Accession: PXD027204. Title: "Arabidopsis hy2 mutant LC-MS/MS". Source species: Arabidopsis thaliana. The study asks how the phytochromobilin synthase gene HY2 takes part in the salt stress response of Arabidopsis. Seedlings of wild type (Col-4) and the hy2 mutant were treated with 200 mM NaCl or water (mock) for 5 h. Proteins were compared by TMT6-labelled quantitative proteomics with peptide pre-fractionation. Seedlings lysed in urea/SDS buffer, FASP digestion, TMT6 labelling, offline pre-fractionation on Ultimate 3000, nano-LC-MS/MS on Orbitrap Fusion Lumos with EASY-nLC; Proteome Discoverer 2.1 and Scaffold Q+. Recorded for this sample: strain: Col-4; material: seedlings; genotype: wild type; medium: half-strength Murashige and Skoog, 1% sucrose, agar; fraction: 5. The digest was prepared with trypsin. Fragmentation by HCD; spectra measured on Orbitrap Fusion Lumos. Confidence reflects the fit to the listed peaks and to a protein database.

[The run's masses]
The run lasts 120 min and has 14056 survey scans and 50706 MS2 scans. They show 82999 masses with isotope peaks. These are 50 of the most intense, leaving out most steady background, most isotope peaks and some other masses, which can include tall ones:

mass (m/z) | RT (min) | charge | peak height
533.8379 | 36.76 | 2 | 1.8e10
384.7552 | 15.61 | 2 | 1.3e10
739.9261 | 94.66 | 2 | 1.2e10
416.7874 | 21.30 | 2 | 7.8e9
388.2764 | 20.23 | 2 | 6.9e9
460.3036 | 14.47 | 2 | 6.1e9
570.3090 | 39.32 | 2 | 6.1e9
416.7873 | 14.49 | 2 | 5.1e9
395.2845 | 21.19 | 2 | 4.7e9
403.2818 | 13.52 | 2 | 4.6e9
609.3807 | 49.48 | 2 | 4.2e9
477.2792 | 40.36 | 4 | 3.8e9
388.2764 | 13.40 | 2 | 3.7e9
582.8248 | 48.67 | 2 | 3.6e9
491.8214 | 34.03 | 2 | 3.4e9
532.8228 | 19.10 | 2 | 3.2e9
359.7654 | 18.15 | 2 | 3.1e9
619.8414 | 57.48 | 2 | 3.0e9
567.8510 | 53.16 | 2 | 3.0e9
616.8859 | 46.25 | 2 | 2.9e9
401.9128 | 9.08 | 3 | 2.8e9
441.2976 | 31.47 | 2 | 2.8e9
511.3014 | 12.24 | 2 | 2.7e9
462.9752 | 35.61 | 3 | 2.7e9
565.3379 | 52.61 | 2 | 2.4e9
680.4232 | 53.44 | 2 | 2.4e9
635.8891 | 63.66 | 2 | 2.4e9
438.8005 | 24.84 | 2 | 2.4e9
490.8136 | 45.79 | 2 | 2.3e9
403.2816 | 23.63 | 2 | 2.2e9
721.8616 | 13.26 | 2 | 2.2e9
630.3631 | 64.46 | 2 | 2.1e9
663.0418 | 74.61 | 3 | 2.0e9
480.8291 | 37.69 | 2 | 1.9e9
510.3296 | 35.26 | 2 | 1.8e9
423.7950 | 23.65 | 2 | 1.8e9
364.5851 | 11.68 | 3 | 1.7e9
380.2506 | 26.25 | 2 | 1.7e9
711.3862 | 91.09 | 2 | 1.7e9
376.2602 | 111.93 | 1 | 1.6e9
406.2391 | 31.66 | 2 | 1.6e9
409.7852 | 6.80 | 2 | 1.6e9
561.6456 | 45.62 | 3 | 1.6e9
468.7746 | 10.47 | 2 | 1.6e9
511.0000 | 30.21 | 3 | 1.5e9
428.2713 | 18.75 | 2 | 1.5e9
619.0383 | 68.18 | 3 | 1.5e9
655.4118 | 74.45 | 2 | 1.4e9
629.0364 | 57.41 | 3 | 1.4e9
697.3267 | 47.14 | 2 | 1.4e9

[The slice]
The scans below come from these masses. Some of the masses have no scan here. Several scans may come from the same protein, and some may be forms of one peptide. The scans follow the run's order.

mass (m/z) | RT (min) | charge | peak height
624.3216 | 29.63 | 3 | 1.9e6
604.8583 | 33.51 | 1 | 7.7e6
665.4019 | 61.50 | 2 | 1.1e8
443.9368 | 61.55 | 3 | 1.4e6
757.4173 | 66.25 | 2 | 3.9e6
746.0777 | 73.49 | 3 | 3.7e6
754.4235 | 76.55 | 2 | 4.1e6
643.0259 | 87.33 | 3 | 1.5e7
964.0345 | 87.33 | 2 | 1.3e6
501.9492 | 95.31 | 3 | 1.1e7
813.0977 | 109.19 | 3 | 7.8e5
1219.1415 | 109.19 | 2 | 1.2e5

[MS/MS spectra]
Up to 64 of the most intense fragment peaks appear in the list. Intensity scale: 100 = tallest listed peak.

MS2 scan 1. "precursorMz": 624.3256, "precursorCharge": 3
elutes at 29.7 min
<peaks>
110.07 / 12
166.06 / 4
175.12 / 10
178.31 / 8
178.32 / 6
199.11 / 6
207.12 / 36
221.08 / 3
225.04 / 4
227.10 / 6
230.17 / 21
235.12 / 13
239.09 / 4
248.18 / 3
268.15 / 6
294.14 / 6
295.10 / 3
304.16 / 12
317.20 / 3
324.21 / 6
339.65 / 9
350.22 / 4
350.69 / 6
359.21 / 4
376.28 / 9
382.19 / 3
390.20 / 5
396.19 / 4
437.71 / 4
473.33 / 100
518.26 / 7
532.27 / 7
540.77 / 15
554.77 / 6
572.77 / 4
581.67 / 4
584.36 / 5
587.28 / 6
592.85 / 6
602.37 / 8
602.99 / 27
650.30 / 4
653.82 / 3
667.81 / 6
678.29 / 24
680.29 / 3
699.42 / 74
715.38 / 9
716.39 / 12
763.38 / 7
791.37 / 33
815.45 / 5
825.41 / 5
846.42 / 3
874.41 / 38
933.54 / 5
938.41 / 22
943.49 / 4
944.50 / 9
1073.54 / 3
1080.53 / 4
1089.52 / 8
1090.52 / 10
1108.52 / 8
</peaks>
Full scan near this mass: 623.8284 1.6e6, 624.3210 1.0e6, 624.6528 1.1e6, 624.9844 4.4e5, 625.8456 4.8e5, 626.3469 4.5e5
Peaks accounted for:
y1 +K[TMT6plex]: 376.28
y2 +P: 473.33
y3 +E: 602.37
y4 +P: 699.42
y4++: 350.22
y6 +PH: 933.54
b1 +[TMT6plex]-C[Carbamidomethyl]: 390.20
b2 +Q: 518.26
b3 +C[Carbamidomethyl]: 678.29
b4 +L: 791.37
b5 +M[Oxidation]: 938.41
y3-H2O: 584.36
y7-NH3++: 532.27
b5-CH4SO: 874.41
b7-CH4SO: 1108.52
a3: 650.30
a4: 763.38
parent-CH4SO+++: 602.99
int(PE-CO): 199.11
int(PH-CO): 207.12
int(PE): 227.10
int(PH): 235.12
H immonium: 110.07
tag ion: 230.17
Likeliest peptide: [TMT6plex]-C[Carbamidomethyl]QC[Carbamidomethyl]LM[Oxidation]PHPEPK[TMT6plex] [very likely, 90%]
From: Amidophosphoribosyltransferase 2, chloroplastic (ASE2, Q9STG9)

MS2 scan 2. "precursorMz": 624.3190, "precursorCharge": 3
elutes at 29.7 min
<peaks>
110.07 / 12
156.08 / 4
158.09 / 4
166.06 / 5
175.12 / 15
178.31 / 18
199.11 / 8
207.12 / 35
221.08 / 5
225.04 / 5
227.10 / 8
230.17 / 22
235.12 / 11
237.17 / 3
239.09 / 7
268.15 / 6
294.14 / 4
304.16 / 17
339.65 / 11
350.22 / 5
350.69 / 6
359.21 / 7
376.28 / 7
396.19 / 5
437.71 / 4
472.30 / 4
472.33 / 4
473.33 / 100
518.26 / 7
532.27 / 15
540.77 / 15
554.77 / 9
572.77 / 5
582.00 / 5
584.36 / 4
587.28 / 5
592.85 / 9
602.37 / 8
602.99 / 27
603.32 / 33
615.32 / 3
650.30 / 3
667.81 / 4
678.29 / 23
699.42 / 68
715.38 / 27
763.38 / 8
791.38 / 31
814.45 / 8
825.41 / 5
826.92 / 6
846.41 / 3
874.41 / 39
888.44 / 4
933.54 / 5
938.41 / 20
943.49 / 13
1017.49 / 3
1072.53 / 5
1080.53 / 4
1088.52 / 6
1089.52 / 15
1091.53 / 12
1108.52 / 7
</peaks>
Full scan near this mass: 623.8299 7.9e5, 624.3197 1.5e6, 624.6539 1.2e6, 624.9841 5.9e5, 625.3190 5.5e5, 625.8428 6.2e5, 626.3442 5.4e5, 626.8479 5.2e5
Same precursor as scan 1 and at about the same time. Shared peaks include scan 1's b4, b5, y1, y2, y3, y4, y4++ and y6.
Peaks accounted for:
y1 +K[TMT6plex]: 376.28
y2 +P: 473.33
y2++: 237.17
y3 +E: 602.37
y4 +P: 699.42
y4++: 350.22
y6 +PH: 933.54
b2 +[TMT6plex]-C[Carbamidomethyl]Q: 518.26
b3 +C[Carbamidomethyl]: 678.29
b4 +L: 791.38
b5 +M[Oxidation]: 938.41
y3-H2O: 584.36
y7-NH3++: 532.27
b5-CH4SO: 874.41
b7-CH4SO: 1108.52
a3: 650.30
a4: 763.38
parent-CH4SO+++: 602.99
H immonium: 110.07
tag ion: 230.17
parent-CH4SO+++ isotope: 603.32
Likeliest peptide: [TMT6plex]-C[Carbamidomethyl]QC[Carbamidomethyl]LM[Oxidation]PHPEPK[TMT6plex] [near certain, 99%]
From: Amidophosphoribosyltransferase 2, chloroplastic (ASE2, Q9STG9)

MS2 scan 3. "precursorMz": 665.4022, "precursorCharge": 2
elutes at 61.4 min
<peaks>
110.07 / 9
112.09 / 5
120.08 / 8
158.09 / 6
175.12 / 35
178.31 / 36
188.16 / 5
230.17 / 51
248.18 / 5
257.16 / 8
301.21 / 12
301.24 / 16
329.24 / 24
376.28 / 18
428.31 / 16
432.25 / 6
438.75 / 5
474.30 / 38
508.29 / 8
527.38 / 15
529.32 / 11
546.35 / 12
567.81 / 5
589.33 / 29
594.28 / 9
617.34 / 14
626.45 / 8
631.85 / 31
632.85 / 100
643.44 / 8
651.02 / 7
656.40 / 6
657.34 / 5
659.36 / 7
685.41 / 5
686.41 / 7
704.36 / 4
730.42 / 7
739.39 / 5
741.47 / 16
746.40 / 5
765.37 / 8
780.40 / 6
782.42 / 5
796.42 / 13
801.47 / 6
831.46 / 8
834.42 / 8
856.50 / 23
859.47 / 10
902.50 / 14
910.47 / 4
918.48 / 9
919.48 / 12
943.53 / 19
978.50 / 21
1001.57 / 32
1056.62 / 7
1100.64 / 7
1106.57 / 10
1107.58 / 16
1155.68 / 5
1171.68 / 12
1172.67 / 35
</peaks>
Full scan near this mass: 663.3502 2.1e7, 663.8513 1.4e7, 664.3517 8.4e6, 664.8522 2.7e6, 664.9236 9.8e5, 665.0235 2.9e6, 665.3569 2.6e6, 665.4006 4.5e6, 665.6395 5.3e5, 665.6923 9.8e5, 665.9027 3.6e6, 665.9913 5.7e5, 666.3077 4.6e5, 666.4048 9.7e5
Peaks accounted for:
y1 +R: 175.12
y4 +SIV: 474.30
y5 +D: 589.33
y6 +D: 704.36
y8 +VV: 902.50
y9 +V: 1001.57
b1 +[TMT6plex]-V: 329.24
b2 +V: 428.31
b3 +V: 527.38
b4 +V: 626.45
b5 +D: 741.47
b6 +D: 856.50
b7 +S: 943.53
b8 +I: 1056.62
b9 +V: 1155.68
y1-NH3: 158.09
y2-NH3: 257.16
a1: 301.24
parent-H2O++: 656.40
R-NH3 immonium: 112.09
tag ion: 230.17
Likeliest peptide: [TMT6plex]-VVVVDDSIVR [near certain, 99%]
From: Amidophosphoribosyltransferase 2, chloroplastic (ASE2, Q9STG9) (or a close relative)

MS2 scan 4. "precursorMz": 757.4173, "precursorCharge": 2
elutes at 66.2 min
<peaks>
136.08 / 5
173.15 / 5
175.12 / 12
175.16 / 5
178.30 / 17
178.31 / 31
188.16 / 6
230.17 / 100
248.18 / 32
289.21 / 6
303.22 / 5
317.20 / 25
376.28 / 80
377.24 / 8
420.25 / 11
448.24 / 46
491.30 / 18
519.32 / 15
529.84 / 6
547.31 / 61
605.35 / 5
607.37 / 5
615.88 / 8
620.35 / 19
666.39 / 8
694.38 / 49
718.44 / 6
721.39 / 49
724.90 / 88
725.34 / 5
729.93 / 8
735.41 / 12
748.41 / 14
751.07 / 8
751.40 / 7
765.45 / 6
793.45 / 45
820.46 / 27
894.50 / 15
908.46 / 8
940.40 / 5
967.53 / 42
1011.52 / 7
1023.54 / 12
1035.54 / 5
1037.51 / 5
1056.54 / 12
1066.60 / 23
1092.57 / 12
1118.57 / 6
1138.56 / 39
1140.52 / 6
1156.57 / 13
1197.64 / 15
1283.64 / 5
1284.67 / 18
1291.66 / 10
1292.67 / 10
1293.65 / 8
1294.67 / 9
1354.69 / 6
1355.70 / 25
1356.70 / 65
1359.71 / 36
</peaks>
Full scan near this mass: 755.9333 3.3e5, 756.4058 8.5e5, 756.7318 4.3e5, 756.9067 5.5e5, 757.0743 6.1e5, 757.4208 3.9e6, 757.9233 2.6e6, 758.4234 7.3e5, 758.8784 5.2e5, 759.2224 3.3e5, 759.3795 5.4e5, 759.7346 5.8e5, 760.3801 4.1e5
Peaks accounted for:
y1 +K[TMT6plex]: 376.28
y2 +D: 491.30
y3 +E: 620.35
y4 +T: 721.39
y5 +V: 820.46
y6 +F: 967.53
y7 +V: 1066.60
y8 +M: 1197.64
b1 +[TMT6plex]-S: 317.20
b2 +M: 448.24
b3 +V: 547.31
b4 +F: 694.38
b5 +V: 793.45
b6 +T: 894.50
b7 +E: 1023.54
b8 +D: 1138.56
a1: 289.21
a2: 420.25
a3: 519.32
a4: 666.39
a5: 765.45
parent-H2O++: 748.41
tag ion: 230.17
Likeliest peptide: [TMT6plex]-SMVFVTEDK[TMT6plex] [very likely, 90%]
From: Amidophosphoribosyltransferase 2, chloroplastic (ASE2, Q9STG9) (or a close relative)

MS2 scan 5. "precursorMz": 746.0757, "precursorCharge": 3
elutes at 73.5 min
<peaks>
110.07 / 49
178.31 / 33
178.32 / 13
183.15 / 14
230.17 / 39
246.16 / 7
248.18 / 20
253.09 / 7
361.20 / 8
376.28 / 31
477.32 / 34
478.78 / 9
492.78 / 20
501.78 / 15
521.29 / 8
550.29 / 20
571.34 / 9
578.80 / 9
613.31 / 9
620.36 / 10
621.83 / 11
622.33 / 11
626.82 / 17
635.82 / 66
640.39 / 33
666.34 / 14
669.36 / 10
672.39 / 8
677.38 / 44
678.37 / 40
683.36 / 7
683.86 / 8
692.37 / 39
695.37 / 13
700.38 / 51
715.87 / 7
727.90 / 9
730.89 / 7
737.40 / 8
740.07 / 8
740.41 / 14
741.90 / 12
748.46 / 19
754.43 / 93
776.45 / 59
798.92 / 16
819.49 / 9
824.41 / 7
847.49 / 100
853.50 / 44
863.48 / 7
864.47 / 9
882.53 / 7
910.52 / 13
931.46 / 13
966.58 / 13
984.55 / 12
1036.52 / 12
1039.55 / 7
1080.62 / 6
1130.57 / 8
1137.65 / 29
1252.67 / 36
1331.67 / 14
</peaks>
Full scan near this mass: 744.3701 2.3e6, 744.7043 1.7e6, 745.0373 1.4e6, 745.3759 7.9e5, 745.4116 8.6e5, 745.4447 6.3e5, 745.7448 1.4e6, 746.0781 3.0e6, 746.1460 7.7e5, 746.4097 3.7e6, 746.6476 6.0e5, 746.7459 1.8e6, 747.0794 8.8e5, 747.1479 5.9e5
Peaks accounted for:
y1 +K[TMT6plex]: 376.28
y2 +T: 477.32
y3 +Y: 640.39
y4 +N: 754.43
y5 +V: 853.50
y6 +L: 966.58
y7 +N: 1080.62
y8 +G: 1137.65
y9 +N[Deamidated]: 1252.67
y10++ +H: 695.37
y11++ +A: 730.89
b3 +[TMT6plex]-FGS: 521.29
b4 +V: 620.36
b5 +G: 677.38
b6 +V: 776.45
b7 +A: 847.49
b8 +H: 984.55
b8++: 492.78
b9++ +N[Deamidated]: 550.29
b10++ +G: 578.80
b11++ +N: 635.82
b12++ +L: 692.37
b13++ +V: 741.90
b14++ +N: 798.92
y4-NH3: 737.40
b11-H2O++: 626.82
b12-H2O++: 683.36
b12-NH3++: 683.86
a6: 748.46
a7: 819.49
parent-H2O+++: 740.07
parent-NH3+++: 740.41
int(HN[Deamidated]): 253.09
H immonium: 110.07
tag ion: 230.17
Likeliest peptide: [TMT6plex]-FGSVGVAHN[Deamidated]GNLVNYTK[TMT6plex] [near certain, 99%]
From: Amidophosphoribosyltransferase 2, chloroplastic (ASE2, Q9STG9)

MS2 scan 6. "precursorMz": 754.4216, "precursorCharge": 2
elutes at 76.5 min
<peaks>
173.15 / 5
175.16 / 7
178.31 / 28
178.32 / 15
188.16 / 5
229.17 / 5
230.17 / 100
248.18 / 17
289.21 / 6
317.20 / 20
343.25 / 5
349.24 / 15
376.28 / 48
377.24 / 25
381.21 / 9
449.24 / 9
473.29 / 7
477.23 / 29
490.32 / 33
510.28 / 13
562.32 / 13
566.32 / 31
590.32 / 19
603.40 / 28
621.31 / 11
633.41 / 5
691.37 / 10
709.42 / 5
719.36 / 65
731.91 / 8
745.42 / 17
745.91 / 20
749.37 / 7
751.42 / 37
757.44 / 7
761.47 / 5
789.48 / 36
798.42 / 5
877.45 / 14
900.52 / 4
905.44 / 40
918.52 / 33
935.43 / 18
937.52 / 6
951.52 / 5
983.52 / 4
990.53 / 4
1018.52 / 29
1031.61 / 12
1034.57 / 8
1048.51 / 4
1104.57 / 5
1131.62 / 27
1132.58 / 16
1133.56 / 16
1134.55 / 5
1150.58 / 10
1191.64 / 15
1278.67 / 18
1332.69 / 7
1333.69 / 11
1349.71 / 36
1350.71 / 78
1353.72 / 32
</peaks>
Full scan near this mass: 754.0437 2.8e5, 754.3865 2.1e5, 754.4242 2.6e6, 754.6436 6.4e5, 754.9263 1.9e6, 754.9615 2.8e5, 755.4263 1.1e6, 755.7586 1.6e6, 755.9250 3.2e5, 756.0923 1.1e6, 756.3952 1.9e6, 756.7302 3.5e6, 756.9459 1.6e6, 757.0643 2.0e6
Peaks accounted for:
y1 +K[TMT6plex]: 376.28
y2 +N: 490.32
y3 +L: 603.40
y4 +W: 789.48
y5 +E: 918.52
y6 +L: 1031.61
y7 +C[Carbamidomethyl]: 1191.64
b1 +[TMT6plex]-S: 317.20
b2 +C[Carbamidomethyl]: 477.23
b3 +L: 590.32
b4 +E: 719.36
b5 +W: 905.44
b6 +L: 1018.52
b7 +N: 1132.58
y2-NH3: 473.29
a1: 289.21
a2: 449.24
a3: 562.32
a4: 691.37
a5: 877.45
a6: 990.53
a7: 1104.57
parent-H2O++: 745.42
parent-NH3++: 745.91
tag ion: 230.17
Likeliest peptide: [TMT6plex]-SC[Carbamidomethyl]LEWLNK[TMT6plex] [toss-up, 50%]; or [TMT6plex]-SC[Carbamidomethyl]IEWLNK[TMT6plex] [toss-up, 50%]
The I/L forms fit the peaks equally well.
From: UDP-glycosyltransferase 76E1 (UGT76E1, Q9LTH3) (or a close relative)

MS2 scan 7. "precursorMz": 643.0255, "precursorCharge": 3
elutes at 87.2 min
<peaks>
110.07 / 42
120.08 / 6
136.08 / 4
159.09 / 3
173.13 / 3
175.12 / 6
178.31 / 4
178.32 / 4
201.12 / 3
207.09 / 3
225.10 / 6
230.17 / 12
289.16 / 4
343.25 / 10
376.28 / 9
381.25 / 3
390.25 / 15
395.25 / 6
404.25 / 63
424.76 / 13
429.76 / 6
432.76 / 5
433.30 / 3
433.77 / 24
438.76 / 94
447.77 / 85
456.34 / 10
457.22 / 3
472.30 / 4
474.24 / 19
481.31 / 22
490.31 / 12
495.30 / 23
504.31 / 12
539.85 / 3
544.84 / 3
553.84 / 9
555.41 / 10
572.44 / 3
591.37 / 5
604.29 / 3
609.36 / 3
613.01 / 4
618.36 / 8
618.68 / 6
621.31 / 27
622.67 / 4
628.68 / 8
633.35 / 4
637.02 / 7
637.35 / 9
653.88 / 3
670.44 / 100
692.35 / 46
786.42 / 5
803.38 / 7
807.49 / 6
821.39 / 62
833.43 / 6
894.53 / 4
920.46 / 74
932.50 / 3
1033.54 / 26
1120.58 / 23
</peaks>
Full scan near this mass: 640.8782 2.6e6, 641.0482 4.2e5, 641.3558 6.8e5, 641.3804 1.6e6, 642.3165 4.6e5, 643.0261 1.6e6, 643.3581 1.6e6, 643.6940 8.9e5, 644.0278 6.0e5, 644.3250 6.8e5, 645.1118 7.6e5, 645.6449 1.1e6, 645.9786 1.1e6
Peaks accounted for:
y1 +R: 175.12
y3 +GG: 289.16
y5 +GQ: 474.24
y6 +F: 621.31
y7 +A: 692.35
y8 +E: 821.39
y9 +V: 920.46
y10 +I: 1033.54
y11 +S: 1120.58
b1 +[TMT6plex]-I: 343.25
b2 +L: 456.34
b3 +V: 555.41
b4 +D: 670.44
b5 +H: 807.49
b5++: 404.25
b6 +S: 894.53
b6++: 447.77
b7++ +I: 504.31
b8++ +V: 553.84
b9++ +E: 618.36
b10++ +A: 653.88
y5-NH3: 457.22
y6-NH3: 604.29
y8-H2O: 803.38
b5-H2O++: 395.25
b6-H2O++: 438.76
b7-H2O++: 495.30
b8-H2O++: 544.84
b9-H2O++: 609.36
parent-H2O+++: 637.02
parent-NH3+++: 637.35
int(SI-CO): 173.13
int(SI): 201.12
int(HS-H2O): 207.09
int(HS): 225.10
H immonium: 110.07
F immonium: 120.08
tag ion: 230.17
Likeliest peptide: [TMT6plex]-ILVDHSIVEAFGQGGR [near certain, 99%]
From: Acid beta-fructofuranosidase 4, vacuolar (BFRUCT4, Q39041)

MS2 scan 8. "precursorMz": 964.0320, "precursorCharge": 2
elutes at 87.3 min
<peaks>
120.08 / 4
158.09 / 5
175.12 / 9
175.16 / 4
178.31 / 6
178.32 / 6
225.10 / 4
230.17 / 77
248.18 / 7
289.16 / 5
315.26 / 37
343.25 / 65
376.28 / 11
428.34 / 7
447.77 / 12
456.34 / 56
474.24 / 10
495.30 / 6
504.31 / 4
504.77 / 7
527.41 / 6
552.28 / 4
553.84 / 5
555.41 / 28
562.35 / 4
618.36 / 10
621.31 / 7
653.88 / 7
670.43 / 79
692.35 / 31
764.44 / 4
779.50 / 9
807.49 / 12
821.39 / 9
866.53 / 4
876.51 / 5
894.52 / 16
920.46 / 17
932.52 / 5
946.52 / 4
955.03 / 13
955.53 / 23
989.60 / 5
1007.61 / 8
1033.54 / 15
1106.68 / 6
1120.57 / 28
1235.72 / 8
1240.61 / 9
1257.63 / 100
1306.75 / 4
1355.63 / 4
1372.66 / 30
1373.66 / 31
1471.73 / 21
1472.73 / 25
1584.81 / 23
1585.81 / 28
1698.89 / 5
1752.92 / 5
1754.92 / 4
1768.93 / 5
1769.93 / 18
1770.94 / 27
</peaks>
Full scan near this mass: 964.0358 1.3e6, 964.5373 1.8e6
The same neutral mass as scan 7, at another charge and at about the same time. Recurring here: that scan's y3, y5, y6, y7, y8, y9, y10 and y11.
Peaks accounted for:
y1 +R: 175.12
y3 +GG: 289.16
y5 +GQ: 474.24
y6 +F: 621.31
y7 +A: 692.35
y8 +E: 821.39
y9 +V: 920.46
y10 +I: 1033.54
y11 +S: 1120.57
y12 +H: 1257.63
y13 +D: 1372.66
y14 +V: 1471.73
y15 +L: 1584.81
b1 +[TMT6plex]-I: 343.25
b2 +L: 456.34
b3 +V: 555.41
b4 +D: 670.43
b5 +H: 807.49
b6 +S: 894.52
b7 +I: 1007.61
b8 +V: 1106.68
b8++: 553.84
b9 +E: 1235.72
b9++: 618.36
b10 +A: 1306.75
b10++: 653.88
y1-NH3: 158.09
y11-NH3++: 552.28
y12-NH3: 1240.61
y13-NH3: 1355.63
b6-H2O: 876.51
b7-H2O: 989.60
a1: 315.26
a2: 428.34
a3: 527.41
a5: 779.50
a6: 866.53
parent-H2O++: 955.03
parent-NH3++: 955.53
int(HS): 225.10
F immonium: 120.08
tag ion: 230.17
y13 isotope: 1373.66
y14 isotope: 1472.73
y15 isotope: 1585.81
Likeliest peptide: [TMT6plex]-ILVDHSIVEAFGQGGR [near certain, 99%]
From: Acid beta-fructofuranosidase 4, vacuolar (BFRUCT4, Q39041)

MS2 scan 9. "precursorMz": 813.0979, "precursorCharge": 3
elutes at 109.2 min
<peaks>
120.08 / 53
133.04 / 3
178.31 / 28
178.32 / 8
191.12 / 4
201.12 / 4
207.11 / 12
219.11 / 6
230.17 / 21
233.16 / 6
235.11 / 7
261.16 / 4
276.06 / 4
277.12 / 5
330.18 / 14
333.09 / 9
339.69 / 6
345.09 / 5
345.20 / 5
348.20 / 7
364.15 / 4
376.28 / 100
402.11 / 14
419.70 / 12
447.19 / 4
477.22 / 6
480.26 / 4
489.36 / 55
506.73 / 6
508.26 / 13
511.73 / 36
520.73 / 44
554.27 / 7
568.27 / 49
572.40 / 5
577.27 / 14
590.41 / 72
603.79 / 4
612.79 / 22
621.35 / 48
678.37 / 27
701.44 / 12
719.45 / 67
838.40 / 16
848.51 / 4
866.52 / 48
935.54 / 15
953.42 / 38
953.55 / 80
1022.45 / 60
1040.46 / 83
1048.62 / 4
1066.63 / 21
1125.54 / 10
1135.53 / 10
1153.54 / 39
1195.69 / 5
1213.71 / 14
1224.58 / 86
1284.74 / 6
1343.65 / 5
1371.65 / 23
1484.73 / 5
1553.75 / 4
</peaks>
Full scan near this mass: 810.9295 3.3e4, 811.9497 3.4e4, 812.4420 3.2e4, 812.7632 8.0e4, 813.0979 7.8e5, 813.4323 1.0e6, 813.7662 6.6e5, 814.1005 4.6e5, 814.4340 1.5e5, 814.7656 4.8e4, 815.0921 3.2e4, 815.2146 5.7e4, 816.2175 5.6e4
Peaks accounted for:
y1 +K[TMT6plex]: 376.28
y2 +L: 489.36
y3 +T: 590.41
y4 +E: 719.45
y5 +F: 866.52
y6 +S: 953.55
y7 +L: 1066.63
y8 +F: 1213.71
y9 +A: 1284.74
b1 +[TMT6plex]-D: 345.20
b2 +Y: 508.26
b3 +I: 621.35
b4 +G: 678.37
b5 +C[Carbamidomethyl]: 838.40
b6 +D: 953.42
b7 +S: 1040.46
b8 +L: 1153.54
b9 +A: 1224.58
b10 +F: 1371.65
b11 +L: 1484.73
y3-H2O: 572.40
y4-H2O: 701.44
y5-H2O: 848.51
y6-H2O: 935.54
y7-H2O: 1048.62
y8-H2O: 1195.69
b7-H2O: 1022.45
b8-H2O: 1135.53
b12-H2O: 1553.75
a2: 480.26
a8: 1125.54
a10: 1343.65
int(AF-CO): 191.12
int(SL): 201.12
int(SF-CO): 207.11
int(AF): 219.11
int(FL-CO): 233.16
int(SF): 235.11
int(FL): 261.16
int(C[Carbamidomethyl]D): 276.06
int(FE): 277.12
int(GC[Carbamidomethyl]D): 333.09
int(SFE): 364.15
F immonium: 120.08
C(cam) immonium: 133.04
tag ion: 230.17
Likeliest peptide: [TMT6plex]-DYIGC[Carbamidomethyl]DSLAFLSFETLK[TMT6plex] [near certain, 99%]
From: Amidophosphoribosyltransferase 2, chloroplastic (ASE2, Q9STG9)

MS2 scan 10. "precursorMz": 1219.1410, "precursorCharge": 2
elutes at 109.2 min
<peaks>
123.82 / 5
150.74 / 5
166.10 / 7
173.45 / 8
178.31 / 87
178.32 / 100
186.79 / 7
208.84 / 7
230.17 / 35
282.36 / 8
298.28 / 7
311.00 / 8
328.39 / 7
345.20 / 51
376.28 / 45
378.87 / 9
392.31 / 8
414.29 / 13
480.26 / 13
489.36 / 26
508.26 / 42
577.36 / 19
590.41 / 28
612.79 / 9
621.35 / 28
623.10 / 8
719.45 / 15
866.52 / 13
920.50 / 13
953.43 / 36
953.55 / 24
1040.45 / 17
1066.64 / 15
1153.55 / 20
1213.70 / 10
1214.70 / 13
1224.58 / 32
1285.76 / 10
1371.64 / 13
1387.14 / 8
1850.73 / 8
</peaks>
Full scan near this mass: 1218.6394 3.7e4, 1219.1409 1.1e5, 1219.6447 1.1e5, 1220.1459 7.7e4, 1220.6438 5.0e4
The same neutral mass as scan 9, in a different charge state and at about the same time. Shared peaks include that scan's y1, y2, y3, y4, y5, y6, y7 and y8.
Peaks accounted for:
y1 +K[TMT6plex]: 376.28
y2 +L: 489.36
y3 +T: 590.41
y4 +E: 719.45
y5 +F: 866.52
y6 +S: 953.55
y7 +L: 1066.64
y8 +F: 1213.70
b1 +[TMT6plex]-D: 345.20
b2 +Y: 508.26
b3 +I: 621.35
b6 +GC[Carbamidomethyl]D: 953.43
b7 +S: 1040.45
b8 +L: 1153.55
b9 +A: 1224.58
b10 +F: 1371.64
a2: 480.26
tag ion: 230.17
y8 isotope: 1214.70
Likeliest peptide: [TMT6plex]-DYIGC[Carbamidomethyl]DSLAFLSFETLK[TMT6plex] [near certain, 99%]
From: Amidophosphoribosyltransferase 2, chloroplastic (ASE2, Q9STG9)

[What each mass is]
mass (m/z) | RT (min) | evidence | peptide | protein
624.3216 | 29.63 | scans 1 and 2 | [TMT6plex]-C[Carbamidomethyl]QC[Carbamidomethyl]LM[Oxidation]PHPEPK[TMT6plex] | ASE2
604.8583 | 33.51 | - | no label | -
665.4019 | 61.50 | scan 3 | [TMT6plex]-VVVVDDSIVR | ASE2 (or a close relative)
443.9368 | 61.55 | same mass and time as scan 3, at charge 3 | [TMT6plex]-VVVVDDSIVR | ASE2 (or a close relative)
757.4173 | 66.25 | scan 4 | [TMT6plex]-SMVFVTEDK[TMT6plex] | ASE2 (or a close relative)
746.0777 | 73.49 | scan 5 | [TMT6plex]-FGSVGVAHN[Deamidated]GNLVNYTK[TMT6plex] | ASE2
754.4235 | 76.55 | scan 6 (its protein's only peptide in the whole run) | [TMT6plex]-SC[Carbamidomethyl]LEWLNK[TMT6plex] (I or L uncertain) | UGT76E1 (or a close relative) (rests on one peptide)
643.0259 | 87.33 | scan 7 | [TMT6plex]-ILVDHSIVEAFGQGGR | BFRUCT4
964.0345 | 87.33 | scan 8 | [TMT6plex]-ILVDHSIVEAFGQGGR | BFRUCT4
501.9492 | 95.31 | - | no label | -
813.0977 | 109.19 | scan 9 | [TMT6plex]-DYIGC[Carbamidomethyl]DSLAFLSFETLK[TMT6plex] | ASE2
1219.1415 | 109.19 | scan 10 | [TMT6plex]-DYIGC[Carbamidomethyl]DSLAFLSFETLK[TMT6plex] | ASE2

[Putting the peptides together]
- Scans 1, 2, 3, 4, 5, 9 and 10: 5 peptides of Amidophosphoribosyltransferase 2, chloroplastic (ASE2, Q9STG9). These scans cover residues 180-196, 245-253, 311-321, 428-437 and 493-509 of its 561 residues. 2 of the peptides could also come from a close relative.